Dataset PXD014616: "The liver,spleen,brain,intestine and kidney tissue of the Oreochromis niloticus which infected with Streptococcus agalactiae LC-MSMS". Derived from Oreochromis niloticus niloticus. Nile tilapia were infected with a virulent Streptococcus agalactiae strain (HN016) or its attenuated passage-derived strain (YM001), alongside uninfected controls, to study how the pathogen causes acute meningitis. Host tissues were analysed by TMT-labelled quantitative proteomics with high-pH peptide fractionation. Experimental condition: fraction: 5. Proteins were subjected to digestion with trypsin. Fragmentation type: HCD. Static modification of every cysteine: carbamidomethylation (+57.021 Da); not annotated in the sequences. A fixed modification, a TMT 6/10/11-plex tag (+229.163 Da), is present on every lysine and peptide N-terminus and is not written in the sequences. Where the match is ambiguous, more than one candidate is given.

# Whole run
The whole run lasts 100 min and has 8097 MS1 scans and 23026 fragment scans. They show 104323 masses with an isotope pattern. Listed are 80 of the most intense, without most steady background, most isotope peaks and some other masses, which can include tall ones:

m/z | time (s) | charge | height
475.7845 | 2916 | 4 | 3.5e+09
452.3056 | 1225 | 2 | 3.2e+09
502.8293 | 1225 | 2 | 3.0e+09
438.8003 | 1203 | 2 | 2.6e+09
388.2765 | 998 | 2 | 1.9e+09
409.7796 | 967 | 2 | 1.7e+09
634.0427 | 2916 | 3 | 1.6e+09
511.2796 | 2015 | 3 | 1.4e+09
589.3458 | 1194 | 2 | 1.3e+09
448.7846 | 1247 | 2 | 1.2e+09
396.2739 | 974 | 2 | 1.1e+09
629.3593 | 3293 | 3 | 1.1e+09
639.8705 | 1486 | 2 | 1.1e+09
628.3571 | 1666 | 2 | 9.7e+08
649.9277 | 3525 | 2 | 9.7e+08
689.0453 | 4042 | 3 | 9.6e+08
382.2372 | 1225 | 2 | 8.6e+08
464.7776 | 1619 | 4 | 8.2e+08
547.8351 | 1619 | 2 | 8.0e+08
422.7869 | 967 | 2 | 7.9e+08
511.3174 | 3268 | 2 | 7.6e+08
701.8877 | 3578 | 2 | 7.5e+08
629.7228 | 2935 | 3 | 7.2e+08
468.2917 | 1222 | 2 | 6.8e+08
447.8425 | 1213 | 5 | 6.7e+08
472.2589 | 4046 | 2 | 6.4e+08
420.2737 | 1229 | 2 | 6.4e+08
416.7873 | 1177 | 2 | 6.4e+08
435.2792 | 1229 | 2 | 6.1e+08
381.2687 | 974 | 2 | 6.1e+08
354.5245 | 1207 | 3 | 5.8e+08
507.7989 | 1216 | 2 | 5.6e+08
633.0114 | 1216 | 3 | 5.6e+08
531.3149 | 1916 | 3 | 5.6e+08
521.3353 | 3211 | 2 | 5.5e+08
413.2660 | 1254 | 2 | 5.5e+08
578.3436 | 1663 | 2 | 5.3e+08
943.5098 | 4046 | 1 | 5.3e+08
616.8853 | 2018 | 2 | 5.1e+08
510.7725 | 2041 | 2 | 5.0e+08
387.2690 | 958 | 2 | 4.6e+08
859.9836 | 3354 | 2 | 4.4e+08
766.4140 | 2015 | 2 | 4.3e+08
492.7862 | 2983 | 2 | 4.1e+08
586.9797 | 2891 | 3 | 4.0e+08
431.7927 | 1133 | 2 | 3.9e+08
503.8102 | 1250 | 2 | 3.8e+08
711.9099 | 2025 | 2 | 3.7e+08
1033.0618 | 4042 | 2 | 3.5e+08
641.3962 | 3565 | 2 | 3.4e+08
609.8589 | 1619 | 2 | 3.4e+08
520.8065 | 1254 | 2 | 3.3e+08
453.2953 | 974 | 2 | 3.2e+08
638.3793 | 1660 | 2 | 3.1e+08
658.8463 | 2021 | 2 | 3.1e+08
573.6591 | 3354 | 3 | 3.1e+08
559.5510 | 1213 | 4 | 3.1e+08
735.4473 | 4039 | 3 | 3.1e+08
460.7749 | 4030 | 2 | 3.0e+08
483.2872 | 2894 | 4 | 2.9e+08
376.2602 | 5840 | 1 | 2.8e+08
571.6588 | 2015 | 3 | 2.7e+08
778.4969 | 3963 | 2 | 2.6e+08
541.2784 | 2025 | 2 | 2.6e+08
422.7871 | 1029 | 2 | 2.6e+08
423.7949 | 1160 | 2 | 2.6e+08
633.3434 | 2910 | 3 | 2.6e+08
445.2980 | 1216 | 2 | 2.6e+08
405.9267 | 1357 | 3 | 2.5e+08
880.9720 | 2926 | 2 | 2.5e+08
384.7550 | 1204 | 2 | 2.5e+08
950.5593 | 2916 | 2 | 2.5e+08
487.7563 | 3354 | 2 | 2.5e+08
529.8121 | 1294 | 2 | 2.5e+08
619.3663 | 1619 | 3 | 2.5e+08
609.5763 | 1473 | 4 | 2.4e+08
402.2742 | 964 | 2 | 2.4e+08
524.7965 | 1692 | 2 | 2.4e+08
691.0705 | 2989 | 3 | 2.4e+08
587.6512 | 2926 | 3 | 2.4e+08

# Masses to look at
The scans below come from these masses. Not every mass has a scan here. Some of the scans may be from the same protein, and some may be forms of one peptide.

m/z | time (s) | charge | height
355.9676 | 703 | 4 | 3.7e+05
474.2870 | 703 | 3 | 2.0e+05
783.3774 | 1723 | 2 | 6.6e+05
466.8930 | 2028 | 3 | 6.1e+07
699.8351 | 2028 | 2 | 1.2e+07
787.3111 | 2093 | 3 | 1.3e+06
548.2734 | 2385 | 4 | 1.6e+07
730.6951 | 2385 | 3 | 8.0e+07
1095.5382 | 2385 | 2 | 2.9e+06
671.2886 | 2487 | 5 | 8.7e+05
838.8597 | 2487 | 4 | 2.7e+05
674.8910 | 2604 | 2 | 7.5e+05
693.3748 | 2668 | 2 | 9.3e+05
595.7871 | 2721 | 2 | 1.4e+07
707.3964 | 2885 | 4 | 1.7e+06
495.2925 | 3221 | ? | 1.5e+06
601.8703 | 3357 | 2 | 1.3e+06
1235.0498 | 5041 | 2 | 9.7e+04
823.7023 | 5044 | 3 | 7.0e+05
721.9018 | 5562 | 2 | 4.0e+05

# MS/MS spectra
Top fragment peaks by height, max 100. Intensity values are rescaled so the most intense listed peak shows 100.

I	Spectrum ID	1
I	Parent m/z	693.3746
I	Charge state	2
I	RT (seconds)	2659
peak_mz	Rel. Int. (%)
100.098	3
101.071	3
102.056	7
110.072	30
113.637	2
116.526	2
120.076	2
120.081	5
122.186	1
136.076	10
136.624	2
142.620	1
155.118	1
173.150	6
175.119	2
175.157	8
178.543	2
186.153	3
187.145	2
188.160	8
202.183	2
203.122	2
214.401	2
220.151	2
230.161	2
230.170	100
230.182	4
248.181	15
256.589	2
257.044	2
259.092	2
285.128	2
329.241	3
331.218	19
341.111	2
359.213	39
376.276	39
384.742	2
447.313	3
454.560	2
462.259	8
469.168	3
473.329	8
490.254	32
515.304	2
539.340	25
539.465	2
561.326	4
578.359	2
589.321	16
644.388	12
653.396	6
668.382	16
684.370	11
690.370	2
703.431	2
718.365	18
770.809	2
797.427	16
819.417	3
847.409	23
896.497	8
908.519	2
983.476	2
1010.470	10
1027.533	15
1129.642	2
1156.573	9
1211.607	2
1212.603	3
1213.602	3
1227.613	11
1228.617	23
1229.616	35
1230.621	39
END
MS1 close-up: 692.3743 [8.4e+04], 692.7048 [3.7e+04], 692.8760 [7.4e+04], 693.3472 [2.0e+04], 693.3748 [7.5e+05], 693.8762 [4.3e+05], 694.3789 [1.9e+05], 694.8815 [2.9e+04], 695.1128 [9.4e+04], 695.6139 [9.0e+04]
Fragment assignments: intact tag 230.170, b1 359.213, y1 376.276, b2 490.254, y2 539.340, b5 847.409, a1 331.218, b4 718.365, b3 589.321, y3 668.382, y4 797.427, y6 1027.533, prec-H2O^2 684.370, imm(Y) 136.076, b6 1010.470, y5 896.497, a2 462.259, imm(E) 102.056, a3 561.326, a5 819.417, EE internal 259.092, a4 690.370
Candidates, best first: {"EMVEEYK": 0.99}

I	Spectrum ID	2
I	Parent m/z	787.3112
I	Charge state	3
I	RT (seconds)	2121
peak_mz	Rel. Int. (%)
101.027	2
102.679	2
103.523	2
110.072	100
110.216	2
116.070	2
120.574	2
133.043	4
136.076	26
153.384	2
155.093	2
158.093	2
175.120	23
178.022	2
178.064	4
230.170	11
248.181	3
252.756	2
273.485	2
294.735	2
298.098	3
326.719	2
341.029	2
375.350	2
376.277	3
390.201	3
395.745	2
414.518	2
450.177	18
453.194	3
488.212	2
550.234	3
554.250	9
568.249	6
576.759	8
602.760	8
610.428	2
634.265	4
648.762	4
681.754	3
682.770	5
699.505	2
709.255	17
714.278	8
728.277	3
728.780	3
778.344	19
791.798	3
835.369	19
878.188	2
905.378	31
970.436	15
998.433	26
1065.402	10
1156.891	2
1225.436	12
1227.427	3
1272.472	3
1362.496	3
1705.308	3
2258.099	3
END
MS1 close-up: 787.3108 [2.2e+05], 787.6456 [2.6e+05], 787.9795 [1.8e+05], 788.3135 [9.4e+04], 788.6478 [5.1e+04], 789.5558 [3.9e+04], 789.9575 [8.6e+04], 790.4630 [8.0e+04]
Fragment assignments: imm(H) 110.072, y8 905.378, b6 998.433, imm(Y) 136.076, y1 175.120, b5 835.369, b4 778.344, y3 450.177, y6 709.255, a6 970.436, y10 1225.436, intact tag 230.170, y9 1065.402, b7^2 568.249, imm(C(cam)) 133.043, y13^2 791.798, y11 1362.496, b1 390.201, b9^2 M+1 728.780, y8^2 453.194, HC internal 298.098, b2 550.234, b9^2 728.277, y11^2 681.754, y1-NH3 158.093
Candidates, best first: {"CCLDGYHCCPVGSDCDR": 0.99}

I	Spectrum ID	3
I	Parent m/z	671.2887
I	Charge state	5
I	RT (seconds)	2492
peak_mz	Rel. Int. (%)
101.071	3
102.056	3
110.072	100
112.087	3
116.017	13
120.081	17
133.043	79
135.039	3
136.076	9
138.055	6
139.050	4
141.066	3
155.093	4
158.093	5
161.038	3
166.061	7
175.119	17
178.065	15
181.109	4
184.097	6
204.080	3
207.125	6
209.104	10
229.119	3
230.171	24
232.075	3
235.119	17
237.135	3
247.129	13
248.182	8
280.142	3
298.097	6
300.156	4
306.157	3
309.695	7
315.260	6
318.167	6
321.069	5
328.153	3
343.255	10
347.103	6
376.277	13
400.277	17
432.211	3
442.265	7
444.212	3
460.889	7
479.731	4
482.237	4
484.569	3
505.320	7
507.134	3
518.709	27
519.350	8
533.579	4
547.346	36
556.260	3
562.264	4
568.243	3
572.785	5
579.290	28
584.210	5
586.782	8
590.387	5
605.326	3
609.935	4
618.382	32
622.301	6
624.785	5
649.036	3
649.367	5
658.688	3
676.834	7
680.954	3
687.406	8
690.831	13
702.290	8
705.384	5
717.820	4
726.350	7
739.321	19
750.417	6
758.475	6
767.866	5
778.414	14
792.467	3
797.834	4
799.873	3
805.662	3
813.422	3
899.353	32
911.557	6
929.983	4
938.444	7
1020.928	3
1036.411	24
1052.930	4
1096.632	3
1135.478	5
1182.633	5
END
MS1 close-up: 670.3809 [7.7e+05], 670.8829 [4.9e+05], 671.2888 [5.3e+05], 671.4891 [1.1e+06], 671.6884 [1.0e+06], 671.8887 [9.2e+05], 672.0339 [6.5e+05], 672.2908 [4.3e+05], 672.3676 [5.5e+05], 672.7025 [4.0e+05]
Fragment assignments: imm(H) 110.072, imm(C(cam)) 133.043, b3 547.346, y7 899.353, b4 618.382, y5 579.290, y8^2 518.709, intact tag 230.171, y8 1036.411, y6 739.321, PH internal 235.119, imm(F) 120.081, b2 400.277, y1 175.119, b5 778.414, b10^2 690.831, HA internal 209.104, b1 343.255, imm(Y) 136.076, b8^2 586.782, b16^3 702.290, a3 519.350, b10^3 460.889, b11^2 726.350, b6 938.444, b9^2 622.301, CAD internal 347.103, PH-CO internal 207.125, a1 315.260, a5 750.417, HC internal 298.097, y10^2 624.785, CC internal 321.069, y9 1135.478, a4 590.387, y1-NH3 158.093, y13^2 797.834, y4 482.237, b12^3 533.579, y12^2 717.820, b16^2 1052.930, HA-CO internal 181.109, y5-NH3 562.264, ADL internal 300.156, b12^2 799.873, b11^3 484.569, y9^2 568.243, y20^3 805.662, imm(R-NH3) 112.087, VH internal 237.135, AHA internal 280.142, AC-CO internal 204.080, AC internal 232.075, DL internal 229.119, CCAD internal 507.134, PHA internal 306.157
Candidates, best first: {"IGFACCPHAHAM(ox)CCADLVHCCPSGYR": 0.99}

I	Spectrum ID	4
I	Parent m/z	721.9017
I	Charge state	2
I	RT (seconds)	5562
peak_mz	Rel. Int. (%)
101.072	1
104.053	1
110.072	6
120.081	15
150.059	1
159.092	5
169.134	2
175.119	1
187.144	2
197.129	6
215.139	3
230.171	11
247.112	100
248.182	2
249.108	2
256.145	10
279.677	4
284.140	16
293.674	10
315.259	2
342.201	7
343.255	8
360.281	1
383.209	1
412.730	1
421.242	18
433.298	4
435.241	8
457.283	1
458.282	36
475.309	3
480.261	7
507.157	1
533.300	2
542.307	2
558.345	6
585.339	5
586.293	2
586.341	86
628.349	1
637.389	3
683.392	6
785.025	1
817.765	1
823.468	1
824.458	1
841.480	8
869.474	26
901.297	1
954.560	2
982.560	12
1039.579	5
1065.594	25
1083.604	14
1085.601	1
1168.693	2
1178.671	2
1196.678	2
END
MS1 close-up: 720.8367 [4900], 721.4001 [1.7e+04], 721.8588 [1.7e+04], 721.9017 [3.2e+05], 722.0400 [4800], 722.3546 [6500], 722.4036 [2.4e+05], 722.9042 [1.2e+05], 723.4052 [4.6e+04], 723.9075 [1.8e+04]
Fragment assignments: y2 247.112, b3 586.341, b2 458.282, b5 869.474, b7-H2O 1065.594, PW internal 284.140, b7 1083.604, b6 982.560, intact tag 230.171, PW-CO internal 256.145, b1 343.255, a5 841.480, LT-H2O internal 197.129, b4 683.392, a3 558.345, imm(W) 159.092, LT internal 215.139, b8-H2O 1178.671, a6 954.560, LT-CO internal 187.144, a1 315.259, y1 150.059, imm(M) 104.053, imm(Q) 101.072
Candidates, best first: {"LDQPWLTIPM": 0.99}

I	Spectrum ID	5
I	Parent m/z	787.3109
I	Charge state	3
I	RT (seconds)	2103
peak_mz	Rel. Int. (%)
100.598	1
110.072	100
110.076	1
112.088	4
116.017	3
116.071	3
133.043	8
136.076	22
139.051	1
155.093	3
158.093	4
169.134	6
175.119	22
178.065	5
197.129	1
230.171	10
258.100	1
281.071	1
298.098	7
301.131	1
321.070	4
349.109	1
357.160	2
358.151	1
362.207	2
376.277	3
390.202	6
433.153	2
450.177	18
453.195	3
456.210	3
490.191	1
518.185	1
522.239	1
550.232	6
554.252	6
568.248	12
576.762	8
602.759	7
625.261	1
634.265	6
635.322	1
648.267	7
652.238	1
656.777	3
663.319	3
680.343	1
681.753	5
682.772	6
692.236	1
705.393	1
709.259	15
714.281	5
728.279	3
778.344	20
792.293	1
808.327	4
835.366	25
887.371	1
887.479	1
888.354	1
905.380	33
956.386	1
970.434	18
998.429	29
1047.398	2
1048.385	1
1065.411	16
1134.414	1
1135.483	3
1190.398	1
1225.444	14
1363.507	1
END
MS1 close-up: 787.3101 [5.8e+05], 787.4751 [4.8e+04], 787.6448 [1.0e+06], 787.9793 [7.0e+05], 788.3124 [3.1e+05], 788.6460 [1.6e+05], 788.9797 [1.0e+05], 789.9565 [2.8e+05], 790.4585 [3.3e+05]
Same precursor as scan 2 and at about the same time. The peaks in common include that scan's y1, y3, y6, y8, y8^2, y9, y10 and y11^2.
Fragment assignments: imm(H) 110.072, y8 905.380, b6 998.429, b5 835.366, y1 175.119, imm(Y) 136.076, b4 778.344, a6 970.434, y3 450.177, y9 1065.411, y6 709.259, y10 1225.444, b7^2 568.248, intact tag 230.171, imm(C(cam)) 133.043, b8^2 648.267, HC internal 298.098, b1 390.202, b2 550.232, PV-CO internal 169.134, y11^2 681.753, CC internal 321.070, y1-NH3 158.093, imm(R-NH3) 112.088, y7 808.327, b9^2 728.279, b3 663.319, y8^2 453.195, PVGSD internal 456.210, b7 1135.483, y9-H2O 1047.398, y3-NH3 433.153, CPV internal 357.160, a1 362.207, PV internal 197.129, GYHC internal 518.185, YH internal 301.131, y8-H2O 887.371, y5 652.238, GYH internal 358.151, y6-NH3 692.236, y8-NH3 888.354, a2 522.239, a3 635.322, y9-NH3 1048.385
Candidates, best first: {"CCLDGYHCCPVGSDCDR": 0.99}

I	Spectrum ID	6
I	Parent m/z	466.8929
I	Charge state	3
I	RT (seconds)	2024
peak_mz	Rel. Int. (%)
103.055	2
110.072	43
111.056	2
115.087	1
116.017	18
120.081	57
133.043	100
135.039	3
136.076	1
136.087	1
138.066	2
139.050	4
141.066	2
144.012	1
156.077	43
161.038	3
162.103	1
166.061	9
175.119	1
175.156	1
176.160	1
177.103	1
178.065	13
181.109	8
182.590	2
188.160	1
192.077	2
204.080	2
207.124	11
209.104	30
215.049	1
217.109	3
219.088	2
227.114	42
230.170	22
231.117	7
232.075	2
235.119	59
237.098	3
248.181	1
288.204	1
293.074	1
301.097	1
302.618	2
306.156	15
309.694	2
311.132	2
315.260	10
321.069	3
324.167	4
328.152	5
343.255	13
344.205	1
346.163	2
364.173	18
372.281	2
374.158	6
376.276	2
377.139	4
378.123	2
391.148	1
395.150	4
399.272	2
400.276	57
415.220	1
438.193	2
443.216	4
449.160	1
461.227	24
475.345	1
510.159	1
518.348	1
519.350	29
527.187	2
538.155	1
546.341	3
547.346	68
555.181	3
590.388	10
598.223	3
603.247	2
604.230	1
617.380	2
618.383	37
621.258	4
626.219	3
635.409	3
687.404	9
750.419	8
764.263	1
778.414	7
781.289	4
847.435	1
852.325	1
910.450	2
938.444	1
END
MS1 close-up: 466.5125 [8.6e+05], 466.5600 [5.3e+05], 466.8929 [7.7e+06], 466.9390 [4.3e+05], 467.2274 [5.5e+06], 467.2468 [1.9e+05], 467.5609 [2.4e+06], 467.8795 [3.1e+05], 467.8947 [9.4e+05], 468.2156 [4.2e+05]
Relative to scan 3, this peptide measures about 1953.75 Da lighter. Recurring here: that scan's b1, b2, b3, b4, b5 and b6.
Fragment assignments: imm(C(cam)) 133.043, b3 547.346, PH internal 235.119, imm(F) 120.081, b2 400.276, y1 156.077, imm(H) 110.072, y2 227.114, b4 618.383, y2-H2O 209.104, a3 519.350, y4 461.227, intact tag 230.170, y3 364.173, PHA internal 306.156, b1 343.255, PH-CO internal 207.124, a1 315.260, a4 590.388, a5 750.419, b5 778.414, y4^2 231.117, CPH internal 395.150, y5 621.258, y4-H2O 443.216, y6 781.289, CCPH internal 555.181, CC internal 321.069, a2 372.281, AC-CO internal 204.080, a6 910.450, y1-H2O 138.066, y3-H2O 346.163, AC internal 232.075, y3^2 182.590, y5^2 311.132, b6 938.444, y7 852.325, CC-CO internal 293.074, y6^2 391.148
Candidates, best first: {"IGFACCPHAH": 0.99}

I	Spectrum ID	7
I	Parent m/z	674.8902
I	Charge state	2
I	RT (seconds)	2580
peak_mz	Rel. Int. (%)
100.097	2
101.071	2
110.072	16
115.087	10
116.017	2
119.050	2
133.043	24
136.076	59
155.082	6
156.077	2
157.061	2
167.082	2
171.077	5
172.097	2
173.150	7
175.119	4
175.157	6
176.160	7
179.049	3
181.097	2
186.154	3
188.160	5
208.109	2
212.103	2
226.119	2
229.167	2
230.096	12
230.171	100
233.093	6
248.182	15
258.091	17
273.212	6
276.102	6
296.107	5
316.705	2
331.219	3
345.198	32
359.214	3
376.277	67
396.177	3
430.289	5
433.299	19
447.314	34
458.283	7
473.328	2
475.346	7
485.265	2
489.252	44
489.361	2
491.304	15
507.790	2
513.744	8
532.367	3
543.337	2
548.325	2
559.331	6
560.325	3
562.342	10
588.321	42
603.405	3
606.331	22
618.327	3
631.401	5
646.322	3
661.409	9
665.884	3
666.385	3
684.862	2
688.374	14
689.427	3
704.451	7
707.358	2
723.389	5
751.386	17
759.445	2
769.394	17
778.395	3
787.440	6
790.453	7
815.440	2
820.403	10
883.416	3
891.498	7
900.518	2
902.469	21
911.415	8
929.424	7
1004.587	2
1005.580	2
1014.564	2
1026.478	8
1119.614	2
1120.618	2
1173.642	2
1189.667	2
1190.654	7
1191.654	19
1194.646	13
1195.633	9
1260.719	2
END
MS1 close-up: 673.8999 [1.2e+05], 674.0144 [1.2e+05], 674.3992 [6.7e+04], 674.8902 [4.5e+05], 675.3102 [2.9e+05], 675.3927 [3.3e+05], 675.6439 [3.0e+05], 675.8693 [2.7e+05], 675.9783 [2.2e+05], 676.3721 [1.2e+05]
Fragment assignments: intact tag 230.171, y1 376.277, y2 447.314, b1 345.198, b6 902.469, b4 688.374, y3 562.342, y4 661.409, b2 458.283, y6 891.498, y5 790.453, b3 559.331, b5 787.440, a2 430.289, prec-H2O^2 M+1 666.385, prec-H2O^2 665.884, y7 1004.587, a5 759.445
Candidates, best first: {"DLTEVDAK": 0.99}

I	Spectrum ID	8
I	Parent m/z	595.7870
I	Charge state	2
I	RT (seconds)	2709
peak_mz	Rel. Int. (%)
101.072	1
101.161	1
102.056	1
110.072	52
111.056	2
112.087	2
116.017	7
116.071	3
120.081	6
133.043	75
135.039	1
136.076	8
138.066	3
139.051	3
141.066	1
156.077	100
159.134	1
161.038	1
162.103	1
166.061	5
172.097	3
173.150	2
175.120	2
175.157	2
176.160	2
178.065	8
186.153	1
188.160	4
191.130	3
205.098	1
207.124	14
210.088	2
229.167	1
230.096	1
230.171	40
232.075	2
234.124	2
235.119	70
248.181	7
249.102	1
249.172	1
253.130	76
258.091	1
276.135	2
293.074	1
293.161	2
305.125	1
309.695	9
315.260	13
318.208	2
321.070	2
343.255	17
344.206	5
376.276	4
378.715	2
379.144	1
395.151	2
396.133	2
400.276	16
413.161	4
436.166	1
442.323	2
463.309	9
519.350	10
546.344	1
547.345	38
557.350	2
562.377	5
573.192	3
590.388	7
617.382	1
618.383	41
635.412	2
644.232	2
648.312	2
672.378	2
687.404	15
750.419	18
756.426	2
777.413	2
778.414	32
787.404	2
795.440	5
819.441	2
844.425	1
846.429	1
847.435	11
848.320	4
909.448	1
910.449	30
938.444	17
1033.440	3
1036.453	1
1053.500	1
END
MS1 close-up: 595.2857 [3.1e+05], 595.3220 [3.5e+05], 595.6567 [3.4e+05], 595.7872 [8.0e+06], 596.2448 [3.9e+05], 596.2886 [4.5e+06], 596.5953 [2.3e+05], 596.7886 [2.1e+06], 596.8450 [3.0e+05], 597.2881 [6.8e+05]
Relative to scan 6, this peptide measures about 208.10 Da lighter. Shared peaks include that scan's b1, b2, b3, b4, b5, b6 and y1. Moved by the same mass: that scan's y4 to 253.130 (y2 here), y5 to 413.161 (y3 here), y6 to 573.192 (y4 here), y7 to 644.232 (y5 here).
Fragment assignments: y1 156.077, y2 253.130, imm(C(cam)) 133.043, y2-H2O 235.119, imm(H) 110.072, b4 618.383, intact tag 230.171, b3 547.345, b5 778.414, a6 910.449, a5 750.419, b6 938.444, b1 343.255, b2 400.276, a1 315.260, a3 519.350, a4 590.388, imm(F) 120.081, y3 413.161, y7 848.320, y1-H2O 138.066, y4 573.192, y5 644.232, AC internal 232.075, y3-H2O 395.151, CC internal 321.070, GFA internal 276.135, CP-CO internal 230.096, CC-CO internal 293.074, CP internal 258.091, GF internal 205.098, GFAC internal 436.166, FAC internal 379.144
Candidates, best first: {"IGFACCPH": 0.99}

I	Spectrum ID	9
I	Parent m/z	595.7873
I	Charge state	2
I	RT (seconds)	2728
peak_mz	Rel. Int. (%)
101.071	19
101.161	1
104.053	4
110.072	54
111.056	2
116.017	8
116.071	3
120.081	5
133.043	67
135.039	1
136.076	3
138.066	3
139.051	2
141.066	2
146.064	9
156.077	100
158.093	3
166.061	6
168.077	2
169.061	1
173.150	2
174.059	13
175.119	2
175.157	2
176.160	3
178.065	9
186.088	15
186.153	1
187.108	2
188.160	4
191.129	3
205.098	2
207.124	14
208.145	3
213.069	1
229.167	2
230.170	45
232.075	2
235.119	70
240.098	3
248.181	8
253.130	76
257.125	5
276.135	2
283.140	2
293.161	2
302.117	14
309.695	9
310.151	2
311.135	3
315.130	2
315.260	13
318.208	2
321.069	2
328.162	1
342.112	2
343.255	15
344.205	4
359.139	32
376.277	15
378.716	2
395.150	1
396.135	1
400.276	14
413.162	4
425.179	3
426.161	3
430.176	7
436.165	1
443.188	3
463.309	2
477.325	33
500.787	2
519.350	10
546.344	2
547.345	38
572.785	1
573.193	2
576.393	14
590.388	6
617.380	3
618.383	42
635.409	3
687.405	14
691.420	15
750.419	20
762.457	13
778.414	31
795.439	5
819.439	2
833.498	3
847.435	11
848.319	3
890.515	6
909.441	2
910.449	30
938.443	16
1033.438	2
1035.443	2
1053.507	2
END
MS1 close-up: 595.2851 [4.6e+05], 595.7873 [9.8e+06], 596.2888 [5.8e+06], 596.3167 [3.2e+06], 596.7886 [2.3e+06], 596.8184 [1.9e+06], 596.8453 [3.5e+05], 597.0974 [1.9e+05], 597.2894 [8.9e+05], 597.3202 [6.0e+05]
Same precursor as scan 8 and at about the same time. Shared peaks include scan 8's b4, b5, b6, y1, y2, y3, y4 and y7.
Fragment assignments: y1 156.077, y2 253.130, y2-H2O 235.119, imm(C(cam)) 133.043, imm(H) 110.072, intact tag 230.170, b4 618.383, b3 547.345, b5 778.414, a6 910.449, a5 750.419, b6 938.443, b1 343.255, b2 400.276, a1 315.260, a3 519.350, a4 590.388, imm(F) 120.081, y3 413.162, y7 848.319, y1-H2O 138.066, y4 573.193, GFA internal 276.135, GFAC internal 436.165, y3-H2O 395.150
Candidates, best first: {"IGFACCPH": 0.99}

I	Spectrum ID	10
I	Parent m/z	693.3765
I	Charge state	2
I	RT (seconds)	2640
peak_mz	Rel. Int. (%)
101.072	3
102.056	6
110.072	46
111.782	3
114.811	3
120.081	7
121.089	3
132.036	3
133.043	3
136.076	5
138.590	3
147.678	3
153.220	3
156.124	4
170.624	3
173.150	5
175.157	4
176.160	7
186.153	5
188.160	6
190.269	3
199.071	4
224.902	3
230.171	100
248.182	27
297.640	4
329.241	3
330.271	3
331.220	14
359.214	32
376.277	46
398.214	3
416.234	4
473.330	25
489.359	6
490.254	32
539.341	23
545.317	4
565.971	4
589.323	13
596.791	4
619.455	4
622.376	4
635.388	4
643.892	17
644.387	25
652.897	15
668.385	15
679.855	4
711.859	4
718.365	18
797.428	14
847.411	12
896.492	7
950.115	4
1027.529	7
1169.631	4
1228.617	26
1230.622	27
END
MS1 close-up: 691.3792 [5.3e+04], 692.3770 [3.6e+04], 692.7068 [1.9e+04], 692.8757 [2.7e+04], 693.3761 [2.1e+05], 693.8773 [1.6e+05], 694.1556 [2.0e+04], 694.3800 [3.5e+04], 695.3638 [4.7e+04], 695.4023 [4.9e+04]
Same precursor as scan 1 and at about the same time. The peaks in common include that scan's b4, b5, y1, y2, y3, y4, y5 and y6.
Fragment assignments: intact tag 230.171, y1 376.277, b1 359.214, b2 490.254, y2 539.341, b4 718.365, y3 668.385, a1 331.220, y4 797.428, b3 589.323, b5 847.411, y5 896.492, y6 1027.529, imm(E) 102.056, imm(Y) 136.076
Candidates, best first: {"EMVEEYK": 0.99}

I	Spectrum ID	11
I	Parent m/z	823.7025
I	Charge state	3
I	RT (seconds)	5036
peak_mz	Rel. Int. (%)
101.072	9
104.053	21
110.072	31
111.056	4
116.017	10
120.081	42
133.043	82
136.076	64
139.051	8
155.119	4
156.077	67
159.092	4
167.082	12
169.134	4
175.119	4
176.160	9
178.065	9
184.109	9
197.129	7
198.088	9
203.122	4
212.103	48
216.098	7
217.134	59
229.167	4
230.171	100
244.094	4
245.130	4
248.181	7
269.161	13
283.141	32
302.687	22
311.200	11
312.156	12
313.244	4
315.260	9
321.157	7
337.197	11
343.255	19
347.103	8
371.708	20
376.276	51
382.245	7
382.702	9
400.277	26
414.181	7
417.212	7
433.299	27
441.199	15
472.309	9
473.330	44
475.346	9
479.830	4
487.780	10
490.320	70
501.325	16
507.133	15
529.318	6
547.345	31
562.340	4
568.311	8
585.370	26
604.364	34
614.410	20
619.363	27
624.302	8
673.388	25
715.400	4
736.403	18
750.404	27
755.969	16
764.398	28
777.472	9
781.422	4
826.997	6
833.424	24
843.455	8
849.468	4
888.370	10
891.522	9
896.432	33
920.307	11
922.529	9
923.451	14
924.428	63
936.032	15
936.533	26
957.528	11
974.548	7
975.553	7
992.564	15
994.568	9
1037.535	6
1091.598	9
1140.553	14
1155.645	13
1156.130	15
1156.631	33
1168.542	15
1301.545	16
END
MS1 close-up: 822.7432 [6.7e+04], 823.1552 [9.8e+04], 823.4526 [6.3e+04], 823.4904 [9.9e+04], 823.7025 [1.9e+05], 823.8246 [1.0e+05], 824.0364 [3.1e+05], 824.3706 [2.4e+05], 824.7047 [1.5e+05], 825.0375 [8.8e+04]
Fragment assignments: intact tag 230.171, imm(C(cam)) 133.043, y1 156.077, b6 924.428, imm(F) 120.081, b4 604.364, a6 896.432, PNA internal 283.141, b3 547.345, imm(H) 110.072, b5 764.398, b2 400.277, imm(M) 104.053, b1 343.255, a5 736.403, y11 1301.545, CCAD internal 507.133, b8 1168.542, a8 1140.553, y2 269.161, y7 888.370, a1 315.260, CAD internal 347.103, y5 568.311, PNAM internal 414.181, y3 382.245
Candidates, best first: {"IGFGCCPFPNAMCCADLLH": 0.99}

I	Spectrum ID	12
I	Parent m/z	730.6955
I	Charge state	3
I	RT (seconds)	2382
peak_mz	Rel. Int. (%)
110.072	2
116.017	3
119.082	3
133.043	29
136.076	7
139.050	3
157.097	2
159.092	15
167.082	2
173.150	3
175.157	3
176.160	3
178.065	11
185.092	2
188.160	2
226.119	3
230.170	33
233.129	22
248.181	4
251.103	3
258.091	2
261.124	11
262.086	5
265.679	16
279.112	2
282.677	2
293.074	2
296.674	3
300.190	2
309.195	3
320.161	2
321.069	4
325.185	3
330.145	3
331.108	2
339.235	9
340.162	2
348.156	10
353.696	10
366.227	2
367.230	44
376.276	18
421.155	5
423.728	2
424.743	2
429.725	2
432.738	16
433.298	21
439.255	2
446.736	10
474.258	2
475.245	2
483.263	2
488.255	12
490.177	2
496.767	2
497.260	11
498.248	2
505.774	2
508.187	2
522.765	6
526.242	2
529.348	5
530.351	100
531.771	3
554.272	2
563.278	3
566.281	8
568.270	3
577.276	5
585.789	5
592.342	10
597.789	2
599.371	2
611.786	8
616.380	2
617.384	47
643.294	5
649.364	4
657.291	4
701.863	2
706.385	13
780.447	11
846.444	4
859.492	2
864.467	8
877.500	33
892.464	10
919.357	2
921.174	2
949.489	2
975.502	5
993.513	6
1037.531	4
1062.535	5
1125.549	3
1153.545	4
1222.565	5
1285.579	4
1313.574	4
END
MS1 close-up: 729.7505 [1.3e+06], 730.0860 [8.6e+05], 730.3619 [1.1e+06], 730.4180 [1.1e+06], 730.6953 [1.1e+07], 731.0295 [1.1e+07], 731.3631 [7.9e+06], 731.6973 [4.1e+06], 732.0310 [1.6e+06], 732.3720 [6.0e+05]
Fragment assignments: y3 530.351, y4 617.384, b1 367.230, intact tag 230.170, y6 877.500, imm(C(cam)) 133.043, PY-CO internal 233.129, y2 433.298, y1 376.276, y3^2 265.679, imm(W) 159.092, b5 706.385, b7-H2O^2 488.255, b7^2 497.260, PY internal 261.124, y5 780.447, b6^2 446.736, PYS internal 348.156, b6 892.464, b5^2 353.696, b3 592.342, a1 339.235, a6 864.467, imm(Y) 136.076, b7 993.513, b7-H2O 975.502, CPY internal 421.155, TC internal 262.086, b8^2 577.276, a9 1285.579, b8 1153.545, b4 649.364, CC internal 321.069, b9^2 657.291, b9 1313.574, y7 1037.531, YS internal 251.103, PQ internal 226.119, y4^2 309.195, PYS-H2O internal 330.145, b3^2 296.674, b8-H2O^2 568.270, b4^2 325.185, a8 1125.549, y4-H2O 599.371, SP-CO internal 157.097, CP internal 258.091, PQGG internal 340.162, y4-H2O^2 300.190, CPYS internal 508.187, y6^2 439.255, PQGGW internal 526.242, SP-H2O internal 167.082, SP internal 185.092, imm(H) 110.072, CC-CO internal 293.074, y6-H2O 859.492
Candidates, best first: {"HPQGGWTCCPYSPGK": 0.99}

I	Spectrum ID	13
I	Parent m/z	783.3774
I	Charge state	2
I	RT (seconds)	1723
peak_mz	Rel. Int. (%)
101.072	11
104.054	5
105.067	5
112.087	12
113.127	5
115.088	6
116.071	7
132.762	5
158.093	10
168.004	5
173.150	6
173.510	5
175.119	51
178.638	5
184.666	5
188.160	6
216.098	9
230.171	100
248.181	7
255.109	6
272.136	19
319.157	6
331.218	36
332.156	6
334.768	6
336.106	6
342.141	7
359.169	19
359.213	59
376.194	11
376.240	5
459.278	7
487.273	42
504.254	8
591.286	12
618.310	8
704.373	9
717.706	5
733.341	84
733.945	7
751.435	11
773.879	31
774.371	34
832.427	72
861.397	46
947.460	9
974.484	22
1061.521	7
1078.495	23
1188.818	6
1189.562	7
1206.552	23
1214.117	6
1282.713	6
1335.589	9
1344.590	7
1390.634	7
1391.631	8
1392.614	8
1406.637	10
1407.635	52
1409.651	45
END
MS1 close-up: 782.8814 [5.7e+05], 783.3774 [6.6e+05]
Fragment assignments: intact tag 230.171, b4 733.341, y7 832.427, b1 359.213, y1 175.119, b5 861.397, b2 487.273, a1 331.218, prec-NH3^2 774.371, prec-H2O^2 773.879, y10 1206.552, y9 1078.495, b6 974.484, y3-NH3 359.169, y2-NH3 272.136, imm(R-NH3) 112.087, y5 591.286, imm(Q) 101.072, y3 376.194, y1-NH3 158.093, SQ internal 216.098, y8 947.460, y6 704.373, b3 618.310, b10 M+1 1391.631, y4 504.254, b7 1061.521, a2 459.278, b8 1189.562, b10 1390.634, imm(M) 104.054
Candidates, best first: {"EQMDQISQSNR selected as M+1": 0.90}

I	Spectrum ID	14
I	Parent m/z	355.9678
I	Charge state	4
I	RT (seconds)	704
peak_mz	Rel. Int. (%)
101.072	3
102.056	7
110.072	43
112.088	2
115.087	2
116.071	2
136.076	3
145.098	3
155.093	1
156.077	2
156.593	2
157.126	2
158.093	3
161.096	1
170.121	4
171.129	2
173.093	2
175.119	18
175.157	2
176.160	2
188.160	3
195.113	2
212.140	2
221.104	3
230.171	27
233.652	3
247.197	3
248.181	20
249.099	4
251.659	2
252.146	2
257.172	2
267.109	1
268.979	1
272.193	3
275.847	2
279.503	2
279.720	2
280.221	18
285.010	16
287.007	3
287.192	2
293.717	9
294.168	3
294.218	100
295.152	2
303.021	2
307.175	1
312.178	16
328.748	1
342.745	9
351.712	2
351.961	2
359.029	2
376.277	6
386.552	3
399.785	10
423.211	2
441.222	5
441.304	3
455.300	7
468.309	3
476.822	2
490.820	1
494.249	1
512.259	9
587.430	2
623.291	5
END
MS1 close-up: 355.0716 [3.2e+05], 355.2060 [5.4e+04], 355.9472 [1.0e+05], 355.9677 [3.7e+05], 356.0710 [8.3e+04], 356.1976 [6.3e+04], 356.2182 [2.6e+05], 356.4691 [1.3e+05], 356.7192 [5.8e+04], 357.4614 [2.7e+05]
Fragment assignments: b1^2 294.218, imm(H) 110.072, intact tag 230.171, y1 175.119, y2 312.178, y4 512.259, b2^2 342.745, imm(E) 102.056, b4^2 455.300, y3 441.222, y5-NH3 623.291, EH-H2O internal 249.099, y2-H2O 294.168, imm(Q) 101.072, y1-NH3 158.093, y2^2 156.593, imm(R-NH3) 112.088, y3-H2O 423.211, y2-NH3 295.152, b1 587.430, prec-NH3^4 351.712, prec-NH3^4 M+1 351.961, PP internal 195.113, y4-H2O 494.249, EH internal 267.109, b5^2 490.820
Candidates, best first: {"KPPQAEHR": 0.99}

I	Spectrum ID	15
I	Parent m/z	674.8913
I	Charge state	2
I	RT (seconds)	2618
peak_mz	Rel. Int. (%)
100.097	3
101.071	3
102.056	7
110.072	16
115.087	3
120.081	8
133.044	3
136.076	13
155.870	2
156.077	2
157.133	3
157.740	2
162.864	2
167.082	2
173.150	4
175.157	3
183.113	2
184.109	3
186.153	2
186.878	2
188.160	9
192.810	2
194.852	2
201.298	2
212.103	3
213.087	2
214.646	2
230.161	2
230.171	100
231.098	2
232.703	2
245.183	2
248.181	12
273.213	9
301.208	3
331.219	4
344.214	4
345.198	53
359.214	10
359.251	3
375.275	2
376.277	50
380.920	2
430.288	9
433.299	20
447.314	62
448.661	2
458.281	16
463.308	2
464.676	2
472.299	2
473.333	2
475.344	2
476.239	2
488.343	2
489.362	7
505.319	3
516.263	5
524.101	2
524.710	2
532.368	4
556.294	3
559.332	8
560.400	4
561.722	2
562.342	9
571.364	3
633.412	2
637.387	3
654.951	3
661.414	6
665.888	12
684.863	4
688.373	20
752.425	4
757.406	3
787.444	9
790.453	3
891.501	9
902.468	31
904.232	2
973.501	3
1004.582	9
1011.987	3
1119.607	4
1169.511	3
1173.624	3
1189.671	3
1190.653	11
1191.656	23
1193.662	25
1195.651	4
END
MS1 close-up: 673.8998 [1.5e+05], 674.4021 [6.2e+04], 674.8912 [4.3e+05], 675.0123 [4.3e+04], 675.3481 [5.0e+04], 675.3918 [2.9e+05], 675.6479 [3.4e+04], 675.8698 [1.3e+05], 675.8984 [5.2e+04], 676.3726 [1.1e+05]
Same precursor as scan 7. Recurring here: scan 7's b6, y1, y2, y3, y4, y5, y6 and y7.
Fragment assignments: intact tag 230.171, y2 447.314, b1 345.198, y1 376.277, b6 902.468, b4 688.373, b2 458.281, prec-H2O^2 665.888, a2 430.288, y6 891.501, b5 787.444, y3 562.342, y7 1004.582, b3 559.332, imm(E) 102.056, y4 661.414, y5 790.453, y1-NH3 359.251, b7 973.501, TE-H2O internal 213.087, TE internal 231.098
Candidates, best first: {"DLTEVDAK": 0.99}

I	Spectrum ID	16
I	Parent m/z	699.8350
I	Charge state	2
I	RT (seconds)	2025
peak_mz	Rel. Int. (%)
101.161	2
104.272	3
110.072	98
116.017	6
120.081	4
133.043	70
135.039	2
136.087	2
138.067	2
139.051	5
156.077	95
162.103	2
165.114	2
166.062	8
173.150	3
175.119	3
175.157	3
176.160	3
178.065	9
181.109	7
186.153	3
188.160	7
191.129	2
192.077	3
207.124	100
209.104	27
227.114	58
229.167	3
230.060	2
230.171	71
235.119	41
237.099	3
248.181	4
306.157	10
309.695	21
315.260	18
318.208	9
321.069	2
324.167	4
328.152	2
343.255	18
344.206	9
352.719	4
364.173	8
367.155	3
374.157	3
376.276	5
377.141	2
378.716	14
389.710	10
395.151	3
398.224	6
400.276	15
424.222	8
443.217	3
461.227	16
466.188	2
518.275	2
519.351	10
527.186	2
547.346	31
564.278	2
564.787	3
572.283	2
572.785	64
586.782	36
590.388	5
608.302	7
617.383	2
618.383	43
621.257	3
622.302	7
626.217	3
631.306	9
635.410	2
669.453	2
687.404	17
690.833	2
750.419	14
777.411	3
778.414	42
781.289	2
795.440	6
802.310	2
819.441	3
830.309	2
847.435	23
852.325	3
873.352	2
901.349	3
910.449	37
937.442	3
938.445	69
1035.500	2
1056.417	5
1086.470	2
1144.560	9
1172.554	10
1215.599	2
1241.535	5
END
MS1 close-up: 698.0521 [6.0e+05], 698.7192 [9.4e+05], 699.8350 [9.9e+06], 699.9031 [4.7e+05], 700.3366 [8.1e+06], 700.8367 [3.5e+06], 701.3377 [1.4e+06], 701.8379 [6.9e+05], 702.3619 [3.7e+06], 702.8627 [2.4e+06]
Same neutral mass as scan 6, at another charge and at about the same time. Recurring here: that scan's b6, y1, y2, y3, y4, y5, y6 and y7.
Fragment assignments: PH-CO internal 207.124, imm(H) 110.072, y1 156.077, intact tag 230.171, imm(C(cam)) 133.043, b6 938.445, y2 227.114, b4 618.383, b5 778.414, PH internal 235.119, a6 910.449, b8^2 586.782, b3 547.346, y2-H2O 209.104, a1 315.260, b1 343.255, y4 461.227, b2 400.276, a5 750.419, b8 1172.554, a3 519.351, PHA internal 306.157, a8 1144.560, y3 364.173, b9^2 622.302, a4 590.388, y9 1056.417, imm(F) 120.081, y4-H2O 443.217, CPH internal 395.151, y7 852.325, y5 621.257, prec-H2O^2 690.833, CC internal 321.069, y6 781.289, b7 1035.500, y1-H2O 138.067, CPHA internal 466.188
Candidates, best first: {"IGFACCPHAH": 0.99}

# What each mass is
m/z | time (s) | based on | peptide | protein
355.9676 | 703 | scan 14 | KPPQAEHR | EXOC1
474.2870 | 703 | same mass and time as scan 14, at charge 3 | KPPQAEHR | EXOC1
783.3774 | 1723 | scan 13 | EQMDQISQSNR selected as M+1 | EXOC1
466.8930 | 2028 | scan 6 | IGFACCPHAH | a variant or close relative of Progranulin (C7E2T9)
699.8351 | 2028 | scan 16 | IGFACCPHAH | a variant or close relative of Progranulin (C7E2T9)
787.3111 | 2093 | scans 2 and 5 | CCLDGYHCCPVGSDCDR | a variant or close relative of Progranulin (C7E2T9)
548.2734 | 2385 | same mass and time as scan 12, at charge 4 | HPQGGWTCCPYSPGK | Progranulin (C7E2T9)
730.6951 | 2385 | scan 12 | HPQGGWTCCPYSPGK | Progranulin (C7E2T9)
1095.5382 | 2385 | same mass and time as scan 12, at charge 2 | HPQGGWTCCPYSPGK | Progranulin (C7E2T9)
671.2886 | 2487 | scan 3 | IGFACCPHAHAM(ox)CCADLVHCCPSGYR | a variant or close relative of Progranulin (C7E2T9)
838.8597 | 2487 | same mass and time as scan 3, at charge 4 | IGFACCPHAHAM(ox)CCADLVHCCPSGYR | a variant or close relative of Progranulin (C7E2T9)
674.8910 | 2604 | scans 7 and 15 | DLTEVDAK | EXOC1
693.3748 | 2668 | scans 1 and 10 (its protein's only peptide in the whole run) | EMVEEYK | FTSJ3 (rests on one peptide)
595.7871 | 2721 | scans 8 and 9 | IGFACCPH | a variant or close relative of Progranulin (C7E2T9)
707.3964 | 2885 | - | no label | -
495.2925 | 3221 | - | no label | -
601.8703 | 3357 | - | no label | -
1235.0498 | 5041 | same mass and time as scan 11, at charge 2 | IGFGCCPFPNAMCCADLLH | Progranulin (C7E2T9)
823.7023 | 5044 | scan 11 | IGFGCCPFPNAMCCADLLH | Progranulin (C7E2T9)
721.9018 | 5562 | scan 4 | LDQPWLTIPM | Progranulin (C7E2T9)

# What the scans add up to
- Scans 2, 3, 4, 5, 6, 8, 9, 11, 12 and 16: 7 peptides of Progranulin (LOC109196647, C7E2T9) or of its close relatives.
- Scans 7, 13, 14 and 15: 3 peptides of Exocyst complex component 1 (EXOC1, I3J486). These scans cover residues 52-59, 231-241 and 556-563 of its 888 residues.